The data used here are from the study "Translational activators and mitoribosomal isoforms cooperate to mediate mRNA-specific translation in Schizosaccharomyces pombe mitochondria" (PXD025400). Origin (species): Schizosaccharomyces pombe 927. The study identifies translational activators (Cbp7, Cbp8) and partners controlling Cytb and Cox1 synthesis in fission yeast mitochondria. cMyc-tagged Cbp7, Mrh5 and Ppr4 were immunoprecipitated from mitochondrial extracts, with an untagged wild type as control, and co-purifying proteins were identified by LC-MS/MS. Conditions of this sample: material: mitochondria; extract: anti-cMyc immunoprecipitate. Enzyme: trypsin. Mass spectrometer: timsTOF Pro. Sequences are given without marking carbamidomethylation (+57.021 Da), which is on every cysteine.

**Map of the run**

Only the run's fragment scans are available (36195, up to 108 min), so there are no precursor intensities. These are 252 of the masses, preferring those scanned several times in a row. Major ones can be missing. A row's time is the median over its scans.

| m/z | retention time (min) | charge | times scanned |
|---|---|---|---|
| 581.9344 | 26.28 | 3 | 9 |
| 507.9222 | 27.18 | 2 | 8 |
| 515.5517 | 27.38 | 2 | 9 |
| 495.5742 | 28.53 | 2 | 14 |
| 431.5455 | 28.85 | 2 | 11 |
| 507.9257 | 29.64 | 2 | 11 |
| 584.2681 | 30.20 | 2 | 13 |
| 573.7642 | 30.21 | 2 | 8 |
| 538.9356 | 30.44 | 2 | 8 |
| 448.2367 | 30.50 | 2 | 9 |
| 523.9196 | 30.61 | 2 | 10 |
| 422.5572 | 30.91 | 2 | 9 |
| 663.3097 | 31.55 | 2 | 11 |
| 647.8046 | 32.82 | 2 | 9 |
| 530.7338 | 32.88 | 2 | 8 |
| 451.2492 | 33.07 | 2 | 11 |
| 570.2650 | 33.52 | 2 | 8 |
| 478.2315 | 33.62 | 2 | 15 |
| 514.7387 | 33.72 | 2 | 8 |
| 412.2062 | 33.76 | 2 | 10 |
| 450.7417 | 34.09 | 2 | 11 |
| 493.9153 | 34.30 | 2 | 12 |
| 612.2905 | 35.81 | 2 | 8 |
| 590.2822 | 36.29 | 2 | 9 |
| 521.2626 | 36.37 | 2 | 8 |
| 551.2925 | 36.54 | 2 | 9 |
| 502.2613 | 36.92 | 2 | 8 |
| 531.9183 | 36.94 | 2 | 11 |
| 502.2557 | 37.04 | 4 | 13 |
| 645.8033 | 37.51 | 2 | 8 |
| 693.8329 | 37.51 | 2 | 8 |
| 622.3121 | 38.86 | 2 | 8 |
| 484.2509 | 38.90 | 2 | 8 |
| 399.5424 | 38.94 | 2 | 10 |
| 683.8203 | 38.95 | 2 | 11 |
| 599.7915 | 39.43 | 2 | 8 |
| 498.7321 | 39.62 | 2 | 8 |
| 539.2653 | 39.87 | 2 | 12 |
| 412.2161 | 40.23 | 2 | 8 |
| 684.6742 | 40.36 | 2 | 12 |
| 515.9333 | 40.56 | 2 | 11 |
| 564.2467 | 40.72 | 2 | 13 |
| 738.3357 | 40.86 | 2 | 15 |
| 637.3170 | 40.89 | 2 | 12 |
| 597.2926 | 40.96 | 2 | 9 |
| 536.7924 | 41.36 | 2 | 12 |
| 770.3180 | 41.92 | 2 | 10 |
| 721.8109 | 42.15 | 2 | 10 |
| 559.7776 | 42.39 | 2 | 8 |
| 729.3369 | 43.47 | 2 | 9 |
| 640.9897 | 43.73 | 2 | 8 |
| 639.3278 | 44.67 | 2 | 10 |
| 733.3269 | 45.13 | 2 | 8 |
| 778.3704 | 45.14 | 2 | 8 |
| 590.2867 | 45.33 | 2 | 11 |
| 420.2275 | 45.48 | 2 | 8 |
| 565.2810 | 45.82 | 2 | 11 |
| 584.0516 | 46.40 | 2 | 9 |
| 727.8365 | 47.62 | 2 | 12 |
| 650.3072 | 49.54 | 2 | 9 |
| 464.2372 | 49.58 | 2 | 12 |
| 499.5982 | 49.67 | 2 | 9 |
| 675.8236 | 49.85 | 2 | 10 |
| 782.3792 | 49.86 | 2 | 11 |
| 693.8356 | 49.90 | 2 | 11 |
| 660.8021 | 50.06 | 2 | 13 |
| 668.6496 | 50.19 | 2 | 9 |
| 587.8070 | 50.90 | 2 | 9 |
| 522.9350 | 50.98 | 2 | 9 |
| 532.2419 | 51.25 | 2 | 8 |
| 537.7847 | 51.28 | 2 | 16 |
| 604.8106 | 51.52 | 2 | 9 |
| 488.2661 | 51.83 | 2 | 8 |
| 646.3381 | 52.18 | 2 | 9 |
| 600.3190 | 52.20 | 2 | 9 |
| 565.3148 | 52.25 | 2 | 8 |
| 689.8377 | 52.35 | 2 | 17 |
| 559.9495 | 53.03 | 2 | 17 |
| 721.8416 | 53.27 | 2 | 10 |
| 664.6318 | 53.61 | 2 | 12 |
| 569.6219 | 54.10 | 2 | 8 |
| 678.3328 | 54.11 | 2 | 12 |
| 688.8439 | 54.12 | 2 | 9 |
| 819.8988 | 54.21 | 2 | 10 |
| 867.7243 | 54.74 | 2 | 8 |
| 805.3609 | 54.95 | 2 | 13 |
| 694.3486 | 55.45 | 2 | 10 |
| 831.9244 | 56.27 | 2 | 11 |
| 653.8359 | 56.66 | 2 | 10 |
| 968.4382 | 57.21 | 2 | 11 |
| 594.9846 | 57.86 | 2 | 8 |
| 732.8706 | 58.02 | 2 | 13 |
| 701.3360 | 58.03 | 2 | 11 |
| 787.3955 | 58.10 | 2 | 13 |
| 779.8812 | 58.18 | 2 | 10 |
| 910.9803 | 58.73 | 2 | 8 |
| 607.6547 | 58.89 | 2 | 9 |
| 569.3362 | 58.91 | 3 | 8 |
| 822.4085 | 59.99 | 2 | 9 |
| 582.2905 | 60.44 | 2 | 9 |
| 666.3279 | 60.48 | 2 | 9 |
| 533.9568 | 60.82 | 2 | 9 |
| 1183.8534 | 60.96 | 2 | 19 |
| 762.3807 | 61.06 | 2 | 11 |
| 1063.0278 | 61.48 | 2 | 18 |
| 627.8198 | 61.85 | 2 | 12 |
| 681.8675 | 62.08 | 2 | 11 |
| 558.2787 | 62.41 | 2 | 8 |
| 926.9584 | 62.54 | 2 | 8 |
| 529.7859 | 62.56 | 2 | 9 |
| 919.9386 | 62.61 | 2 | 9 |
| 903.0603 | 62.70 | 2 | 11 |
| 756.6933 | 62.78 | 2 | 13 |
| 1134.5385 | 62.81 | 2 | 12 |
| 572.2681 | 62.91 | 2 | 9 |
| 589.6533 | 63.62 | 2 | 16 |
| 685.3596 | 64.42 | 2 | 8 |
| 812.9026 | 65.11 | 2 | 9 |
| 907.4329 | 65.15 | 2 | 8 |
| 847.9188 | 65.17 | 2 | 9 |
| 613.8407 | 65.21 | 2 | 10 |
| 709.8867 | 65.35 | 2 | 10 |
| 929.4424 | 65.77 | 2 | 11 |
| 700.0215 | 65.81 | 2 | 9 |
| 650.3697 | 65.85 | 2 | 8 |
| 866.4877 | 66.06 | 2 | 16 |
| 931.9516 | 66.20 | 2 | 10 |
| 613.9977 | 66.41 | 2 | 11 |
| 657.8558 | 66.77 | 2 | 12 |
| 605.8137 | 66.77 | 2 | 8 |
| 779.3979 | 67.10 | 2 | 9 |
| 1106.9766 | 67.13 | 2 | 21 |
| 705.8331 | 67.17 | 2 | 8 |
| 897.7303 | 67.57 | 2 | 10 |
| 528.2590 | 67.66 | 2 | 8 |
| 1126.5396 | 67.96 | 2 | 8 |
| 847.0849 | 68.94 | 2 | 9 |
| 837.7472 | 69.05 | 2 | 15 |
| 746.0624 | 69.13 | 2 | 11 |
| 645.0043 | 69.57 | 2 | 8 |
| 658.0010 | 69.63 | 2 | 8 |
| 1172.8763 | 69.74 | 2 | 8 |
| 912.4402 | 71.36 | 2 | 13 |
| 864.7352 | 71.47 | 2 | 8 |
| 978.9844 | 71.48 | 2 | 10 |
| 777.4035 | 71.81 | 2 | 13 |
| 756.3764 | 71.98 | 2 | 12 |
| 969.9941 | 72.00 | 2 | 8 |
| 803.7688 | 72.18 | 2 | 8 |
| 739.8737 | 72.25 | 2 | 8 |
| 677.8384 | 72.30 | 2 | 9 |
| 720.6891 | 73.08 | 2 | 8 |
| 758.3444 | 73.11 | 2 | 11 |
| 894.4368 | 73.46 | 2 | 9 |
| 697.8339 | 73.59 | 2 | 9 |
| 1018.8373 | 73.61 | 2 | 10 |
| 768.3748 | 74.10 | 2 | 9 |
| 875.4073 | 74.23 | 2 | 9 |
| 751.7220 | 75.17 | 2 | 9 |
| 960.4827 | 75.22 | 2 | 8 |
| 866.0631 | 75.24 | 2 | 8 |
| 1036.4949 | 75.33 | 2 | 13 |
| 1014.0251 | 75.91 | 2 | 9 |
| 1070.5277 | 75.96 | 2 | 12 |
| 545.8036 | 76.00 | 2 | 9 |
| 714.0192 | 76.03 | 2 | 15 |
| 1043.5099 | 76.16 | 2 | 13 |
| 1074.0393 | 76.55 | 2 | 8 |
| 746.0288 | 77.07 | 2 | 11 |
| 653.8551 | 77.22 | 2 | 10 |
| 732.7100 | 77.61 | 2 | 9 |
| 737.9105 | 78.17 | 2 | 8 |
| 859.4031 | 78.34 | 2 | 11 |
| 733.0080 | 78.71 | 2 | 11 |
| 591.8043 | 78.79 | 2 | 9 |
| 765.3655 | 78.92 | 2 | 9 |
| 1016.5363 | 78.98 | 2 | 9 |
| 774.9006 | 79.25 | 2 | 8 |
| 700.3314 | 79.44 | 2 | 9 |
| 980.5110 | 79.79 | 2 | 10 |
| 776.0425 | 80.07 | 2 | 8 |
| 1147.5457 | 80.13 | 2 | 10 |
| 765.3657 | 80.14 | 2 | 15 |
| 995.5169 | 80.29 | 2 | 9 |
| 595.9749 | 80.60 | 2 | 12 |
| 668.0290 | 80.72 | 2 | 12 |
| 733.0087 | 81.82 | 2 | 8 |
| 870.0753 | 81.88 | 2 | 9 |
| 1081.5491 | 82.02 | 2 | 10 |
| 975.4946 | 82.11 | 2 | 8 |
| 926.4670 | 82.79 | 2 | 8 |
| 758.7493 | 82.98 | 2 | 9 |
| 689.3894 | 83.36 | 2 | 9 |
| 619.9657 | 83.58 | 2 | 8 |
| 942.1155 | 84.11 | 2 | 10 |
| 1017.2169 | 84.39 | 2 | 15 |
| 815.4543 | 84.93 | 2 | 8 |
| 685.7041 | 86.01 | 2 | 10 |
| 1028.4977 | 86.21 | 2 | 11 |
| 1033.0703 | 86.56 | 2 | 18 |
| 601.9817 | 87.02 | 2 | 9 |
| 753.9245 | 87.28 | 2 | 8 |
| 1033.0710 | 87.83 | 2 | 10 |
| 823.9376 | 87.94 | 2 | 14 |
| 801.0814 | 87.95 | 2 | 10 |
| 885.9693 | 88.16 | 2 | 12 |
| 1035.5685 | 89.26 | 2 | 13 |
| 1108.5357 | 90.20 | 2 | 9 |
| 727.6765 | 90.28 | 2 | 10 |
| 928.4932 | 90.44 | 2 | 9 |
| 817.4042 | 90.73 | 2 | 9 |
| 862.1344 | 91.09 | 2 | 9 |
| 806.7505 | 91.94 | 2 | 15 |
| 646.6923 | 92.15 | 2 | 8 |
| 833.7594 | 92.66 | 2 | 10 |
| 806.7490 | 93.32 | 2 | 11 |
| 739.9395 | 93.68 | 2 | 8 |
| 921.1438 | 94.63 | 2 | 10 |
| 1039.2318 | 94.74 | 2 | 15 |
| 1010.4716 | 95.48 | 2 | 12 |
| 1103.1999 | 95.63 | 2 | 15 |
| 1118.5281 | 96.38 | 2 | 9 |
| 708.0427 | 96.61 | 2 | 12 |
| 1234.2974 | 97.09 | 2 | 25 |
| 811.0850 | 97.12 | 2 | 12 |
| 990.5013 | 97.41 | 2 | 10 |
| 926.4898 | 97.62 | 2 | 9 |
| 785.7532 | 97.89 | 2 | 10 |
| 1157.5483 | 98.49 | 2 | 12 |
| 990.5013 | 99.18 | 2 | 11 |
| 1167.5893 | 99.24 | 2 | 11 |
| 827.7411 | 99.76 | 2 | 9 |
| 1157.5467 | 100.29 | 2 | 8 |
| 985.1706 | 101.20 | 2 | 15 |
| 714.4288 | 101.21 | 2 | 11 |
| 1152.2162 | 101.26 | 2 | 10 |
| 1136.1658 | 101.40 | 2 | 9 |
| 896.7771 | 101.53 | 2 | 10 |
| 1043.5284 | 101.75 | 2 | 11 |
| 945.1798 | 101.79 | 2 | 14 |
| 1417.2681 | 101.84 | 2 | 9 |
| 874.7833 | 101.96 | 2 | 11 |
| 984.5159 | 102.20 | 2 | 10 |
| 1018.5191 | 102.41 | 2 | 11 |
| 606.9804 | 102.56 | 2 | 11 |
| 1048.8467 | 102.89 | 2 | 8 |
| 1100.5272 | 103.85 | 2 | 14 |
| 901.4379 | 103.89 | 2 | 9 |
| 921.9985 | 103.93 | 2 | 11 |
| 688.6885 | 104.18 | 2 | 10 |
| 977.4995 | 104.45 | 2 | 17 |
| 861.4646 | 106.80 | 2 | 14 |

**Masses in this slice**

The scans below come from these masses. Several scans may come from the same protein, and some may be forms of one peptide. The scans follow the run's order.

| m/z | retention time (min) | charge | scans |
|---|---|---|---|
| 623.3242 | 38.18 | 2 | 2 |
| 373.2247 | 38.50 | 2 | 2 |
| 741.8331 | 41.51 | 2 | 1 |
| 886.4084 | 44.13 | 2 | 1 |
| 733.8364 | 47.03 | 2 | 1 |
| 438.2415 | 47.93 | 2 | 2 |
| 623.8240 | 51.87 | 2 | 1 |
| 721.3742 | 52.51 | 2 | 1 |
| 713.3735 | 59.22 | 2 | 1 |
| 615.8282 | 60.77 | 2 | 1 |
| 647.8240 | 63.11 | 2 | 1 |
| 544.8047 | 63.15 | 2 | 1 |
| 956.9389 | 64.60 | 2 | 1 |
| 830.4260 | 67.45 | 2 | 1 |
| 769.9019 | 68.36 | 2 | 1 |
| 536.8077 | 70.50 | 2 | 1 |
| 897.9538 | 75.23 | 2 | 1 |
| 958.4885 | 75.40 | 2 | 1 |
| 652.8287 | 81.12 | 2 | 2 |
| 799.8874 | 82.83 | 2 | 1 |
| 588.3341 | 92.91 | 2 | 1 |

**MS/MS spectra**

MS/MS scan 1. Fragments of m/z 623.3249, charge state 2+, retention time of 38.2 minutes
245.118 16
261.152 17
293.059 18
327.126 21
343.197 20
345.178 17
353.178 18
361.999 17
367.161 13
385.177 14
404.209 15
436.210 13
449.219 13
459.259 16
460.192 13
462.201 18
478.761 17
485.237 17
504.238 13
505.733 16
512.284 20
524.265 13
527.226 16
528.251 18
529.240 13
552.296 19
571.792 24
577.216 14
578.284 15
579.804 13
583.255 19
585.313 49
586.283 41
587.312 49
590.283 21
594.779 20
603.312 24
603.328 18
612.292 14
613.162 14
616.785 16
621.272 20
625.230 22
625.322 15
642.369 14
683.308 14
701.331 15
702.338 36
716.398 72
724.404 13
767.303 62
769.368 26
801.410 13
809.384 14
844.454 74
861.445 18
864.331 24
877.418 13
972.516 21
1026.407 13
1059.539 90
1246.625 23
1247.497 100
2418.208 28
Peptide: SVSQQIQDVNK (prob. 0.99)
Fragment ions: [(261.152, "y2"), (603.312, "y5"), (716.398, "y6"), (844.454, "y7"), (972.516, "y8"), (1059.539, "y9"), (579.804, "y10++"), (343.197, "y3-NH3"), (586.283, "y5-NH3"), (385.177, "b4-NH3"), (625.322, "b6-H2O"), (485.237, "int QIQD")]

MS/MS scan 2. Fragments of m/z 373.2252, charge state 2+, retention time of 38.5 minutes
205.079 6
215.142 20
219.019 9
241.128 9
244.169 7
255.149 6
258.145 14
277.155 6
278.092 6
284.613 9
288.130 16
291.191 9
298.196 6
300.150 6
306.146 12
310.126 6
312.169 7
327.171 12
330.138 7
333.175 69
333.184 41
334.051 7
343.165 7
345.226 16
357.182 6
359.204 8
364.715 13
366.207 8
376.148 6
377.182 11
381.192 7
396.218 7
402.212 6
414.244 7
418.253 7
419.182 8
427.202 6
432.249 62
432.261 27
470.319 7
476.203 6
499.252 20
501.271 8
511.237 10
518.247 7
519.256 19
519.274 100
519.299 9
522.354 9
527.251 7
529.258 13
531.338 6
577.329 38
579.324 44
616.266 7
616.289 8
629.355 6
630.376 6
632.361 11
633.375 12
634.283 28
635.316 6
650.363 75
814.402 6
Peptide: LISVGEK (prob. 0.80)
Fragment ions: [(333.175, "y3"), (432.249, "y4"), (519.274, "y5"), (632.361, "y6"), (258.145, "y2-H2O"), (501.271, "y5-H2O"), (364.715, "precursor-NH3++")]

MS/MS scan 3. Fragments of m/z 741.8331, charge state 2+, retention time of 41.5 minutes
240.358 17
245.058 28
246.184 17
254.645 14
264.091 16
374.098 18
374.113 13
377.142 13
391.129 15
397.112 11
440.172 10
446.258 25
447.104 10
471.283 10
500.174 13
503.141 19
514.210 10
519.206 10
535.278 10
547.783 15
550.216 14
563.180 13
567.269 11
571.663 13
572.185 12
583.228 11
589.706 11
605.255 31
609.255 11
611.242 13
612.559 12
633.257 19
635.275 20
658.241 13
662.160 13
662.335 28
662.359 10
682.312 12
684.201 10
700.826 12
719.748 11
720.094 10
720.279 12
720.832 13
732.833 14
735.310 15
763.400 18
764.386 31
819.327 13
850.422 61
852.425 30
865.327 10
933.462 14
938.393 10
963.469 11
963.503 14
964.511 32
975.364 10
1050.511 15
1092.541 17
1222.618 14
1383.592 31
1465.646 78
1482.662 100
Peptide: M[Oxidation]NEELSTTDEAVK (prob. 0.99)
Fragment ions: [(246.184, "y2"), (446.258, "y4"), (662.335, "y6"), (850.422, "y8"), (963.503, "y9"), (1092.541, "y10"), (391.129, "b3"), (633.257, "b5"), (720.279, "b6"), (245.058, "b2-NH3"), (374.098, "b3-NH3"), (503.141, "b4-NH3"), (732.833, "precursor-H2O++"), (1482.662, "precursor")]

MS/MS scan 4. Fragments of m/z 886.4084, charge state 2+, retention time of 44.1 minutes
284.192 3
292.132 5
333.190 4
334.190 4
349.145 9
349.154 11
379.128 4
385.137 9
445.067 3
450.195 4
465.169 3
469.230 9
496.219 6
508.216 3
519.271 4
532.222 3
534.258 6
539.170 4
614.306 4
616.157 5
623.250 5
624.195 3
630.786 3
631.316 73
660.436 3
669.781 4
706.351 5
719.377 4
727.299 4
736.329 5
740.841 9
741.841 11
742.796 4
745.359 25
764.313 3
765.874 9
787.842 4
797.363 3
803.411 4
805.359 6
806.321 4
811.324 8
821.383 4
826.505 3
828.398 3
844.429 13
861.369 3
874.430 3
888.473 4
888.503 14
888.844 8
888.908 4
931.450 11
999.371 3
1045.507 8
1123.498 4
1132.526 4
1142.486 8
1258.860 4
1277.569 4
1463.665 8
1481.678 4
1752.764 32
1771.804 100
Peptide: YQGFGSSNSVNPNSSAR (prob. 0.99)
Fragment ions: [(333.190, "y3"), (534.258, "y5"), (631.316, "y6"), (745.359, "y7"), (844.429, "y8"), (931.450, "y9"), (1045.507, "y10"), (1132.526, "y11"), (740.841, "y15++"), (292.132, "b2"), (349.154, "b3"), (496.219, "b4"), (727.299, "b7"), (1463.665, "y15-NH3"), (623.250, "b6-NH3"), (1123.498, "b11-H2O"), (1771.804, "precursor")]

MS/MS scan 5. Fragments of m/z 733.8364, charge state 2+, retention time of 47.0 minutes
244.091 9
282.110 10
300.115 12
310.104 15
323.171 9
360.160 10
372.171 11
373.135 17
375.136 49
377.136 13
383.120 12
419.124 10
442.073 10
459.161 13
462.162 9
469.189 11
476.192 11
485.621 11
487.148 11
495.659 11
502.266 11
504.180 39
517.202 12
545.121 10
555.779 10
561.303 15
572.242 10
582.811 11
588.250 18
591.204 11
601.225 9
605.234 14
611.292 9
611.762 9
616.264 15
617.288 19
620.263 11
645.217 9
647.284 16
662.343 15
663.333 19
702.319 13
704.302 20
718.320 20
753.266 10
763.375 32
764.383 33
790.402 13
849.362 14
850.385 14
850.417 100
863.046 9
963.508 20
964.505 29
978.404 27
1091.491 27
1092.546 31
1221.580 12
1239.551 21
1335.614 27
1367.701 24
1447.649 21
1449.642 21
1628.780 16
Compared with scan 3, the neutral mass is about 15.99 Da lighter. Shared peaks include that scan's y6, y8, y9 and y10. Moved by the same mass: scan 3's b3 to 375.136, b6 to 704.302.
Peptide: MNEELSTTDEAVK (prob. 0.99)
Fragment ions: [(662.343, "y6"), (763.375, "y7"), (850.417, "y8"), (963.508, "y9"), (1092.546, "y10"), (1221.580, "y11"), (611.292, "y11++"), (1335.614, "y12"), (375.136, "b3"), (504.180, "b4"), (704.302, "b6"), (487.148, "b4-NH3"), (373.135, "int NEE")]

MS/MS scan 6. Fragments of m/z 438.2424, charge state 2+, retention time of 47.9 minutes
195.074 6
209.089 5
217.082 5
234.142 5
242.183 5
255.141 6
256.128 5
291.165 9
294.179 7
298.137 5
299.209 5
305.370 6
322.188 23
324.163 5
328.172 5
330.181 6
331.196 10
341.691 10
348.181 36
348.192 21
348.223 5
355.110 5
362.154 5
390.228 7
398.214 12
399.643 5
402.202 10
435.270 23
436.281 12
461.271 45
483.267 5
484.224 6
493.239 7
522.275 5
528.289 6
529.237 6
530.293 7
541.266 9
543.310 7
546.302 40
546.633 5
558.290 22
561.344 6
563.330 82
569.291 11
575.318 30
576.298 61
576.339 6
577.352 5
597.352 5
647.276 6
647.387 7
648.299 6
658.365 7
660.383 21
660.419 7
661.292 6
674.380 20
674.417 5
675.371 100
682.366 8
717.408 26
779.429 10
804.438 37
Peptide: ASGPQLFR (prob. 0.99)
Fragment ions: [(322.188, "y2"), (435.270, "y3"), (563.330, "y4"), (660.383, "y5"), (717.408, "y6"), (804.438, "y7"), (546.302, "y4-NH3")]

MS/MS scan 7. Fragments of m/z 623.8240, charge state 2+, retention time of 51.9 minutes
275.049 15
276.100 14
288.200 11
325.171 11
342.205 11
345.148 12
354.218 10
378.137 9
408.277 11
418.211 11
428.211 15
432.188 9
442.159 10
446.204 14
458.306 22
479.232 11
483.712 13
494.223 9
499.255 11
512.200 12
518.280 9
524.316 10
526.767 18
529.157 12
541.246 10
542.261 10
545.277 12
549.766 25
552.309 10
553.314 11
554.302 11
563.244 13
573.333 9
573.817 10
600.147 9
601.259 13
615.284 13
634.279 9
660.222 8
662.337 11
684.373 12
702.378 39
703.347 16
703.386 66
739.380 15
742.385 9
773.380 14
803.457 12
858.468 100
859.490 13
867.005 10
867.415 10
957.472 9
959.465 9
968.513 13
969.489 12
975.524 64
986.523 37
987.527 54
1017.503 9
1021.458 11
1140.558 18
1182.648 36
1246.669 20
Peptide: IM[Oxidation]QGVEDAVIR (prob. 0.99)
Fragment ions: [(288.200, "y2"), (458.306, "y4"), (573.333, "y5"), (702.378, "y6"), (858.468, "y8"), (986.523, "y9"), (446.204, "b4"), (545.277, "b5"), (959.465, "b9"), (684.373, "y6-H2O"), (968.513, "y9-H2O"), (969.489, "y9-NH3"), (418.211, "a4"), (432.188, "int M[Oxidation]QGV")]

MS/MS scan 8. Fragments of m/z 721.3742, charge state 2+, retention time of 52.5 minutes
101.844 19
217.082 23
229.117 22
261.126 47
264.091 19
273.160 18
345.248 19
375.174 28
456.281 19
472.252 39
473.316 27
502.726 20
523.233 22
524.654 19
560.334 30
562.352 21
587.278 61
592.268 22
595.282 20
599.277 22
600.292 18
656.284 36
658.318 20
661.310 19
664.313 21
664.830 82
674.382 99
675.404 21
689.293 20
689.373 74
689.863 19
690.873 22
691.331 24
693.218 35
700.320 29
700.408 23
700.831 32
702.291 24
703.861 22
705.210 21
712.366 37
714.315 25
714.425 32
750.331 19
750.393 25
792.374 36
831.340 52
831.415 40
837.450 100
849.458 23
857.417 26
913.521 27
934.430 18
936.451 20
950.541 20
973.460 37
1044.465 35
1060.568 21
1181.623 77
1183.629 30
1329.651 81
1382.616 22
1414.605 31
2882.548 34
Peptide: IM[Oxidation]GSSLYNSQVVK (prob. 0.99)
Fragment ions: [(345.248, "y3"), (473.316, "y4"), (560.334, "y5"), (674.382, "y6"), (837.450, "y7"), (950.541, "y8"), (1181.623, "y11"), (664.830, "y12++"), (261.126, "b2"), (456.281, "y4-NH3"), (587.278, "b6-H2O"), (689.373, "precursor-CH4SO++"), (712.366, "precursor-H2O++")]

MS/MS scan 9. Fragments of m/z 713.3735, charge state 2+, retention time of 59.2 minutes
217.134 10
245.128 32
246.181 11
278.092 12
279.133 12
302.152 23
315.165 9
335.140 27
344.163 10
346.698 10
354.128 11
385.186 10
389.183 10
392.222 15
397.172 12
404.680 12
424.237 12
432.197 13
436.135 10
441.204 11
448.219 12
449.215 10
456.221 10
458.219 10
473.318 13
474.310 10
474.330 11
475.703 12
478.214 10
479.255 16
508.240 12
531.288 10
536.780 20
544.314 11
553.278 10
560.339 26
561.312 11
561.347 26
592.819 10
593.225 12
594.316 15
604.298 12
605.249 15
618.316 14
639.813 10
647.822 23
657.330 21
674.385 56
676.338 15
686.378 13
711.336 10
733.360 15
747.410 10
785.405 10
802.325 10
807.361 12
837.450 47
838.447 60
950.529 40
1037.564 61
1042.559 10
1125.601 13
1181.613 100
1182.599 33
Relative to scan 8, the neutral mass is about 16.00 Da lighter. The peaks in common include that scan's y5, y6, y7, y8 and y11. Moved by the same mass: scan 8's b2 to 245.128.
Peptide: IMGSSLYNSQVVK (prob. 0.99)
Fragment ions: [(246.181, "y2"), (560.339, "y5"), (674.385, "y6"), (837.450, "y7"), (950.529, "y8"), (1037.564, "y9"), (1181.613, "y11"), (245.128, "b2"), (302.152, "b3"), (389.183, "b4"), (647.822, "y12-H2O++"), (217.134, "a2"), (315.165, "int SQV")]

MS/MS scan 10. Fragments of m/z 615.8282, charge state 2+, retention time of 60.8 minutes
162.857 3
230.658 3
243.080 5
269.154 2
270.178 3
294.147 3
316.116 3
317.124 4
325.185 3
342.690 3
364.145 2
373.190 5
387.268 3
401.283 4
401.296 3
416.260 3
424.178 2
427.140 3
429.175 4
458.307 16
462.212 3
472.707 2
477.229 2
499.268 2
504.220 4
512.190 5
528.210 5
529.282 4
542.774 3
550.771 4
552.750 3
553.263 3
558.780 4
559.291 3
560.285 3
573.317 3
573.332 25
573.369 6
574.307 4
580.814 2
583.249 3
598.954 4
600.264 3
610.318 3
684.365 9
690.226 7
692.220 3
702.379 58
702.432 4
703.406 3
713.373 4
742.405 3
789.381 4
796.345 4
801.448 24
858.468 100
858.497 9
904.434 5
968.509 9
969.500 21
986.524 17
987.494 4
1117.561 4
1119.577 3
Compared with scan 7, the neutral mass is about 15.99 Da lighter. The peaks in common include that scan's y4, y5, y6, y8 and y9. Moved by the same mass: scan 7's b5 to 529.282.
Peptide: IMQGVEDAVIR (prob. 0.99)
Fragment ions: [(387.268, "y3"), (458.307, "y4"), (573.332, "y5"), (702.379, "y6"), (801.448, "y7"), (858.468, "y8"), (986.524, "y9"), (1117.561, "y10"), (559.291, "y10++"), (373.190, "b3"), (529.282, "b5"), (684.365, "y6-H2O"), (342.690, "y6-H2O++"), (968.509, "y9-H2O"), (969.500, "y9-NH3"), (550.771, "y10-NH3++"), (316.116, "int EDA")]

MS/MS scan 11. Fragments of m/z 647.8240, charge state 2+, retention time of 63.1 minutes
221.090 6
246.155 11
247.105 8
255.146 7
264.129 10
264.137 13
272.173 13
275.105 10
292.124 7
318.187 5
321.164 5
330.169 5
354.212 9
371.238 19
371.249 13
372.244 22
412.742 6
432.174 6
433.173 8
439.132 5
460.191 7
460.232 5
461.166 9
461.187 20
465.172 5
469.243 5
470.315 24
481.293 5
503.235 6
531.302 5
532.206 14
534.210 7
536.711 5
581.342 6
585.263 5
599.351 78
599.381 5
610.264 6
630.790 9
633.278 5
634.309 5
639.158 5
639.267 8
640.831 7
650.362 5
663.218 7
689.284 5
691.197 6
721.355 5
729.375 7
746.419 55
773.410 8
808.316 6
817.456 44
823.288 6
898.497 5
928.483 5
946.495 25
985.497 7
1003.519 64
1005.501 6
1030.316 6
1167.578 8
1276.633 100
Peptide: QYGEAFEVVPR (prob. 0.99)
Fragment ions: [(272.173, "y2"), (371.238, "y3"), (470.315, "y4"), (599.351, "y5"), (746.419, "y6"), (817.456, "y7"), (946.495, "y8"), (1003.519, "y9"), (292.124, "b2"), (255.146, "y2-NH3"), (354.212, "y3-NH3"), (581.342, "y5-H2O"), (928.483, "y8-H2O"), (985.497, "y9-H2O"), (275.105, "b2-NH3"), (460.191, "b4-H2O"), (461.166, "b4-NH3"), (532.206, "b5-NH3"), (808.316, "b7-NH3"), (264.137, "a2"), (221.090, "int YG")]

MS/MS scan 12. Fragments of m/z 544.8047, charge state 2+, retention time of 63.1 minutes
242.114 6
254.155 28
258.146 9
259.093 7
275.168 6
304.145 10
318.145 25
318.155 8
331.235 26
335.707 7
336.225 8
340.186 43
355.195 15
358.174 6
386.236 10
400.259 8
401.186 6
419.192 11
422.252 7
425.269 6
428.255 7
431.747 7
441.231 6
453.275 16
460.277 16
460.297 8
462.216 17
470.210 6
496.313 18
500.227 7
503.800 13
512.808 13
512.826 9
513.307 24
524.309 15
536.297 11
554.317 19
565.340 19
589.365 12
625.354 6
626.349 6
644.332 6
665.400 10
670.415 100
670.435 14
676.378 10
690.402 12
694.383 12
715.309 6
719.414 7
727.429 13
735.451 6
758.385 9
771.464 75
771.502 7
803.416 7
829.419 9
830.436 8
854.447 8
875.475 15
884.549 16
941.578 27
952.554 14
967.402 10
Peptide: M[Oxidation]GLTPLEIAK (prob. 0.99)
Fragment ions: [(331.235, "y3"), (460.277, "y4"), (670.415, "y6"), (335.707, "y6++"), (771.464, "y7"), (386.236, "y7++"), (884.549, "y8"), (941.578, "y9"), (318.145, "b3"), (419.192, "b4"), (758.385, "b7"), (401.186, "b4-H2O"), (694.383, "b7-CH4SO"), (512.808, "precursor-CH4SO++"), (536.297, "precursor-NH3++"), (340.186, "int PLE"), (453.275, "int PLEI"), (524.309, "int PLEIA")]

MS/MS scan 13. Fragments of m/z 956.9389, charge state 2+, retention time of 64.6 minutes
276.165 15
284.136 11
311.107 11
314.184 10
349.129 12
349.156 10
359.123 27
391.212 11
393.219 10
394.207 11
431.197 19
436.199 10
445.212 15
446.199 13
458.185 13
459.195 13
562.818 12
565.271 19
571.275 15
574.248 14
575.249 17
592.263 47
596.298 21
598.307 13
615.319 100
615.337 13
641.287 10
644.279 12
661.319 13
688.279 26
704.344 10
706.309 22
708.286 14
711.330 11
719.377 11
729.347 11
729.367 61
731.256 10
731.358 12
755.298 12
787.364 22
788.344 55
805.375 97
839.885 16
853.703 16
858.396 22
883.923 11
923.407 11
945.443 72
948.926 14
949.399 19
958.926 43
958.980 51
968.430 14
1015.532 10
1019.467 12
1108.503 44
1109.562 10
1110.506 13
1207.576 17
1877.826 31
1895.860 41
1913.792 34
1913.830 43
Peptide: SFLDENVYSENPQNTR (prob. 0.99)
Fragment ions: [(276.165, "y2"), (615.319, "y5"), (729.367, "y6"), (858.396, "y7"), (945.443, "y8"), (1108.503, "y9"), (1207.576, "y10"), (661.319, "y11++"), (839.885, "y14++"), (592.263, "b5"), (706.309, "b6"), (805.375, "b7"), (968.430, "b8"), (445.212, "b4-H2O"), (574.248, "b5-H2O"), (787.364, "b7-H2O"), (788.344, "b7-NH3"), (359.123, "int DEN")]

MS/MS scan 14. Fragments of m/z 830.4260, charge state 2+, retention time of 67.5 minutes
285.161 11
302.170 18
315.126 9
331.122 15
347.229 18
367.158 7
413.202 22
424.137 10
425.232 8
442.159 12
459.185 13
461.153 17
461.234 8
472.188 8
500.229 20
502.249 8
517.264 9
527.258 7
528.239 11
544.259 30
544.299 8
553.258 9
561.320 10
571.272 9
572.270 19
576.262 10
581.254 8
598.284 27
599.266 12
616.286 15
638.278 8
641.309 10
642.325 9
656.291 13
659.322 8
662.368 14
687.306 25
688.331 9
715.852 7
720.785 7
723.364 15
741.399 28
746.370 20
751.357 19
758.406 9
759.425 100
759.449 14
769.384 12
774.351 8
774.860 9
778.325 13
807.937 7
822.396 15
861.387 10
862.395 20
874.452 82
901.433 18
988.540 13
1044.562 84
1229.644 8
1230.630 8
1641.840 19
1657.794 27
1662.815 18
Peptide: TISENAGLDPTDVISK (prob. 0.99)
Fragment ions: [(347.229, "y3"), (561.320, "y5"), (662.368, "y6"), (759.425, "y7"), (874.452, "y8"), (1044.562, "y10"), (1229.644, "y12"), (723.364, "y14++"), (302.170, "b3"), (616.286, "b6"), (901.433, "b9"), (544.299, "y5-NH3"), (413.202, "b4-H2O"), (528.239, "b5-NH3"), (598.284, "b6-H2O"), (599.266, "b6-NH3"), (656.291, "b7-NH3"), (769.384, "b8-NH3")]

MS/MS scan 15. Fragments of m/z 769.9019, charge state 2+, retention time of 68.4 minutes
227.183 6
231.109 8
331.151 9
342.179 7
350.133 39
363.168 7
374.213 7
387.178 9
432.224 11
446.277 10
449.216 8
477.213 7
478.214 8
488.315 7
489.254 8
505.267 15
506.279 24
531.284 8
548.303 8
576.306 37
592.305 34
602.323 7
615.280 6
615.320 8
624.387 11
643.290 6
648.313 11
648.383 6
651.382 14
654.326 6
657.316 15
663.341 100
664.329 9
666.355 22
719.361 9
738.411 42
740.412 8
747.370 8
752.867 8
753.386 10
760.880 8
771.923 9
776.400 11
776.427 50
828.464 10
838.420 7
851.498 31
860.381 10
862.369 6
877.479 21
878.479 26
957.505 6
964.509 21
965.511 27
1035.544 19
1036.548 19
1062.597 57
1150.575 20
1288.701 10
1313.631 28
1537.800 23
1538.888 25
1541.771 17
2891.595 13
Peptide: FSQNPNLSYSIIR (prob. 0.99)
Fragment ions: [(488.315, "y4"), (651.382, "y5"), (738.411, "y6"), (851.498, "y7"), (1062.597, "y9"), (363.168, "b3"), (477.213, "b4"), (449.216, "a4")]

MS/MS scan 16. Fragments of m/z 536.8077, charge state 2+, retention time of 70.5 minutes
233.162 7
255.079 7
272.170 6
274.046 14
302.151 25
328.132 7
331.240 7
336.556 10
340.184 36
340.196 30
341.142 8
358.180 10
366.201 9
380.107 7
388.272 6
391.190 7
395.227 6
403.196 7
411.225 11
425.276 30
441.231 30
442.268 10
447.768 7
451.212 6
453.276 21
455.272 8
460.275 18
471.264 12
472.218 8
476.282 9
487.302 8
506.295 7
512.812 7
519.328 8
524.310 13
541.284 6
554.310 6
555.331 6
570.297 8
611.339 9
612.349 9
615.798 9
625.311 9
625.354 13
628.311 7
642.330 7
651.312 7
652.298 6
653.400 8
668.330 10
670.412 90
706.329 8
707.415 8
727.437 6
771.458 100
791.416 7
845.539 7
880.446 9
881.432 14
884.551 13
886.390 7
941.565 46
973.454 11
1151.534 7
Relative to scan 12, this peptide measures about 15.99 Da lighter. The peaks in common include scan 12's y4, y6, y7, y8 and y9. Shifted by that mass: scan 12's b3 to 302.151, b4 to 403.196.
Peptide: MGLTPLEIAK (prob. 0.99)
Fragment ions: [(460.275, "y4"), (670.412, "y6"), (771.458, "y7"), (884.551, "y8"), (941.565, "y9"), (302.151, "b3"), (403.196, "b4"), (442.268, "y4-H2O"), (340.184, "int PLE"), (425.276, "int LTPL"), (441.231, "int TPLE"), (524.310, "int PLEIA")]

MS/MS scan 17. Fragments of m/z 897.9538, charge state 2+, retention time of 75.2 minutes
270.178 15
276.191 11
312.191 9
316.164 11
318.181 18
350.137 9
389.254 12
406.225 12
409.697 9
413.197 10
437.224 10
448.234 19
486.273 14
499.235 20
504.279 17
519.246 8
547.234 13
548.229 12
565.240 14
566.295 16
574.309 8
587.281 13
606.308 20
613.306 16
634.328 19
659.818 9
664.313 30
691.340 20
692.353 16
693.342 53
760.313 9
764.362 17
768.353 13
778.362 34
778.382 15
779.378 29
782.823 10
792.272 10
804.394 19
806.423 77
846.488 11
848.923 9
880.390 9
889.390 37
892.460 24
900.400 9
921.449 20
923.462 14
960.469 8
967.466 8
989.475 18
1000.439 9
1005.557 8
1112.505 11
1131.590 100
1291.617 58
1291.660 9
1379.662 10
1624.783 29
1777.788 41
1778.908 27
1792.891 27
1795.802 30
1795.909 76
Peptide: VAVFSCPLDISQTETK (prob. 0.99)
Fragment ions: [(606.308, "y5"), (693.342, "y6"), (806.423, "y7"), (921.449, "y8"), (1131.590, "y10"), (566.295, "y10++"), (1291.617, "y11"), (1624.783, "y14"), (270.178, "b3"), (504.279, "b5"), (664.313, "b6"), (989.475, "b9"), (486.273, "b5-H2O"), (318.181, "int AVF")]

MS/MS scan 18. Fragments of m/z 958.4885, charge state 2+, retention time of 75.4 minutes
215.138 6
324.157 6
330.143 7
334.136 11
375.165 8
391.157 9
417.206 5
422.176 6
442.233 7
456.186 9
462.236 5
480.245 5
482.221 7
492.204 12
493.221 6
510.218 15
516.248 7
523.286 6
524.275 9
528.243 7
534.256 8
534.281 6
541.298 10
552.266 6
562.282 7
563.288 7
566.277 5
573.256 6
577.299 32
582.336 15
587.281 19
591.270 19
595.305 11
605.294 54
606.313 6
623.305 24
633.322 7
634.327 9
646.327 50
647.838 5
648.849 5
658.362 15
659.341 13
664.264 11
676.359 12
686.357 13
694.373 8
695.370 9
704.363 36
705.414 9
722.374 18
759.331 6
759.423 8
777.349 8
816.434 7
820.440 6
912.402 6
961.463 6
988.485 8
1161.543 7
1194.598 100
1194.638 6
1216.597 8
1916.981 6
Peptide: ASYSTLVPYNDSSIALSK (prob. 0.90)
Fragment ions: [(705.414, "y7"), (820.440, "y8"), (1194.598, "y11"), (510.218, "b5"), (623.305, "b6"), (722.374, "b7"), (695.370, "y13-NH3++"), (391.157, "b4-H2O"), (492.204, "b5-H2O"), (605.294, "b6-H2O"), (704.363, "b7-H2O"), (482.221, "a5"), (595.305, "a6"), (694.373, "a7"), (375.165, "int PYN")]

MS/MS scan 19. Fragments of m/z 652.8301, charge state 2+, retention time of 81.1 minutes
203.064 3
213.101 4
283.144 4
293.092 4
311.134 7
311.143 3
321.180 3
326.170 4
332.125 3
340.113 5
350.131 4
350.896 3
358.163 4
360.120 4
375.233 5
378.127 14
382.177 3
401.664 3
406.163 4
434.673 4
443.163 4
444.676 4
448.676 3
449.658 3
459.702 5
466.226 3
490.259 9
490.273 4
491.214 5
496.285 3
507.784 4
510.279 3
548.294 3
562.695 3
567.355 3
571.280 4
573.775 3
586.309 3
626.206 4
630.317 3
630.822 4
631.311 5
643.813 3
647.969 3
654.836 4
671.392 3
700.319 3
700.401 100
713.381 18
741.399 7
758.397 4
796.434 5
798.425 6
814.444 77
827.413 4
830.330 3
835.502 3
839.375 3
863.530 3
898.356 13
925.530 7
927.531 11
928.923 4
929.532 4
Peptide: DDFINPIDLSR (prob. 0.99)
Fragment ions: [(375.233, "y3"), (490.259, "y4"), (700.401, "y6"), (814.444, "y7"), (927.531, "y8"), (378.127, "b3"), (491.214, "b4"), (586.309, "y5-NH3"), (796.434, "y7-H2O"), (360.120, "b3-H2O"), (203.064, "a2"), (350.131, "a3"), (643.813, "precursor-H2O++"), (326.170, "int PID")]

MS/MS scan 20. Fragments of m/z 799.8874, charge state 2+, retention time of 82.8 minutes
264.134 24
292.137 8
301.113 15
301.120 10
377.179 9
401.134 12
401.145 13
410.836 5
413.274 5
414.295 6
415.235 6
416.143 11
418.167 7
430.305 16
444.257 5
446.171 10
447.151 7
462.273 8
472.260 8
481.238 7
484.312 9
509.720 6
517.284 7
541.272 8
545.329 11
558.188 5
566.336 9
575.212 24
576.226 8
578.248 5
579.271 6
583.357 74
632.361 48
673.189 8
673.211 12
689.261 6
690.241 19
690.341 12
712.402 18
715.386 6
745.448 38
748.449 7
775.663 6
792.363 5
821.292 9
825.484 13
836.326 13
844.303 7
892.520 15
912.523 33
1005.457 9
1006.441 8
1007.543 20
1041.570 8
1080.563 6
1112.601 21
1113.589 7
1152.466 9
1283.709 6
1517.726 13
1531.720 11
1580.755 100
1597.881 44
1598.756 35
Peptide: QYGNEDFLSDLVAK (prob. 0.90)
Fragment ions: [(430.305, "y4"), (545.329, "y5"), (632.361, "y6"), (745.448, "y7"), (892.520, "y8"), (1007.543, "y9"), (413.274, "y4-NH3"), (446.171, "b4-NH3"), (575.212, "b5-NH3"), (689.261, "b6-H2O"), (690.241, "b6-NH3"), (836.326, "b7-H2O"), (1152.466, "b10-NH3"), (264.134, "a2"), (301.113, "int GNE"), (416.143, "int GNED")]

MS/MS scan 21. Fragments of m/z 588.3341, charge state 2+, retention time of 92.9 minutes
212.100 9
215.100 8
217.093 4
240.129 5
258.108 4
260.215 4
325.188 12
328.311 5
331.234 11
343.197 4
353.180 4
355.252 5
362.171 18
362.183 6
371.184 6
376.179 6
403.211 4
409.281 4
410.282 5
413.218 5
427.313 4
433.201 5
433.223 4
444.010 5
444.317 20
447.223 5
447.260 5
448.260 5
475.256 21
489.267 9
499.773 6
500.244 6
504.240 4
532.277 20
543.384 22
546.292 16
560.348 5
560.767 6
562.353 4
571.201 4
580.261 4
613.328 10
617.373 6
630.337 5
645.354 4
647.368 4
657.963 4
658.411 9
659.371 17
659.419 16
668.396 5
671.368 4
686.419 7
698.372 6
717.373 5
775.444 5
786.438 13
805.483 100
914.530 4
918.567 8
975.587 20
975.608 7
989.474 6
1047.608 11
Peptide: EAGIFDVLLAK (prob. 0.99)
Fragment ions: [(331.234, "y3"), (444.317, "y4"), (543.384, "y5"), (658.411, "y6"), (805.483, "y7"), (918.567, "y8"), (975.587, "y9"), (258.108, "b3"), (353.180, "b4-H2O"), (500.244, "b5-H2O"), (362.171, "int FDV"), (475.256, "int IFDV")]

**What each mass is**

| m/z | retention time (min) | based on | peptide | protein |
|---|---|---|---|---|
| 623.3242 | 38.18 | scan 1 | SVSQQIQDVNK | SPCC622.14 |
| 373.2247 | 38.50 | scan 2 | LISVGEK (uncertain) | cct8, if the peptide is right |
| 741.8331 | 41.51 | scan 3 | M[Oxidation]NEELSTTDEAVK | ftp105 |
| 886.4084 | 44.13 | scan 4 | YQGFGSSNSVNPNSSAR | SPCC622.14 |
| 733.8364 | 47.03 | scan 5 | MNEELSTTDEAVK | ftp105 |
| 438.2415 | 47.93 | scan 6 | ASGPQLFR | cct8 |
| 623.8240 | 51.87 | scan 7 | IM[Oxidation]QGVEDAVIR | cct8 |
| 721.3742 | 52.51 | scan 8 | IM[Oxidation]GSSLYNSQVVK | cct8 |
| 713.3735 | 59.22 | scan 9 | IMGSSLYNSQVVK | cct8 |
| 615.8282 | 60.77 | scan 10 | IMQGVEDAVIR | cct8 |
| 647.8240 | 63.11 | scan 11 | QYGEAFEVVPR | cct8 |
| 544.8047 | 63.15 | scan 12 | M[Oxidation]GLTPLEIAK | cct8 |
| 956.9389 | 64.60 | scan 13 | SFLDENVYSENPQNTR | SPCC622.14 |
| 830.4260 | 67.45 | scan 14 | TISENAGLDPTDVISK | cct8 |
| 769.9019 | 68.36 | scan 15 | FSQNPNLSYSIIR | ftp105 |
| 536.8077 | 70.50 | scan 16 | MGLTPLEIAK | cct8 |
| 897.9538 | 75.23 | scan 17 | VAVFSCPLDISQTETK | cct8 |
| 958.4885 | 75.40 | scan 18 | ASYSTLVPYNDSSIALSK | ftp105 |
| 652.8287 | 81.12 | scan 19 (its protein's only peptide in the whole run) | DDFINPIDLSR | SPAC2C4.05 (rests on one peptide) |
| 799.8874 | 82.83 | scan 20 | QYGNEDFLSDLVAK | cct8 |
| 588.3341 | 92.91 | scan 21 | EAGIFDVLLAK | cct8 |

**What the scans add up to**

- Scans 1, 4 and 13: 3 peptides of Uncharacterized protein C622.14 (SPCC622.14, O94601). These scans cover residues 177-193, 221-231 and 274-289 of its 321 residues.
- Scans 3, 5, 15 and 18: 3 peptides of Ubp5-interacting protein ftp105 (ftp105, O13776). These scans cover residues 328-345, 608-620 and 804-816 of its 925 residues.
- Scans 6, 7, 8, 9, 10, 11, 12, 14, 16, 17, 20 and 21: 9 peptides of Probable T-complex protein 1 subunit theta (cct8, P78921). These scans cover residues 8-15, 20-30, 120-129, 171-184, 207-219, 239-254, 440-466 and 495-505 of its 546 residues. Scan 2 may belong here too.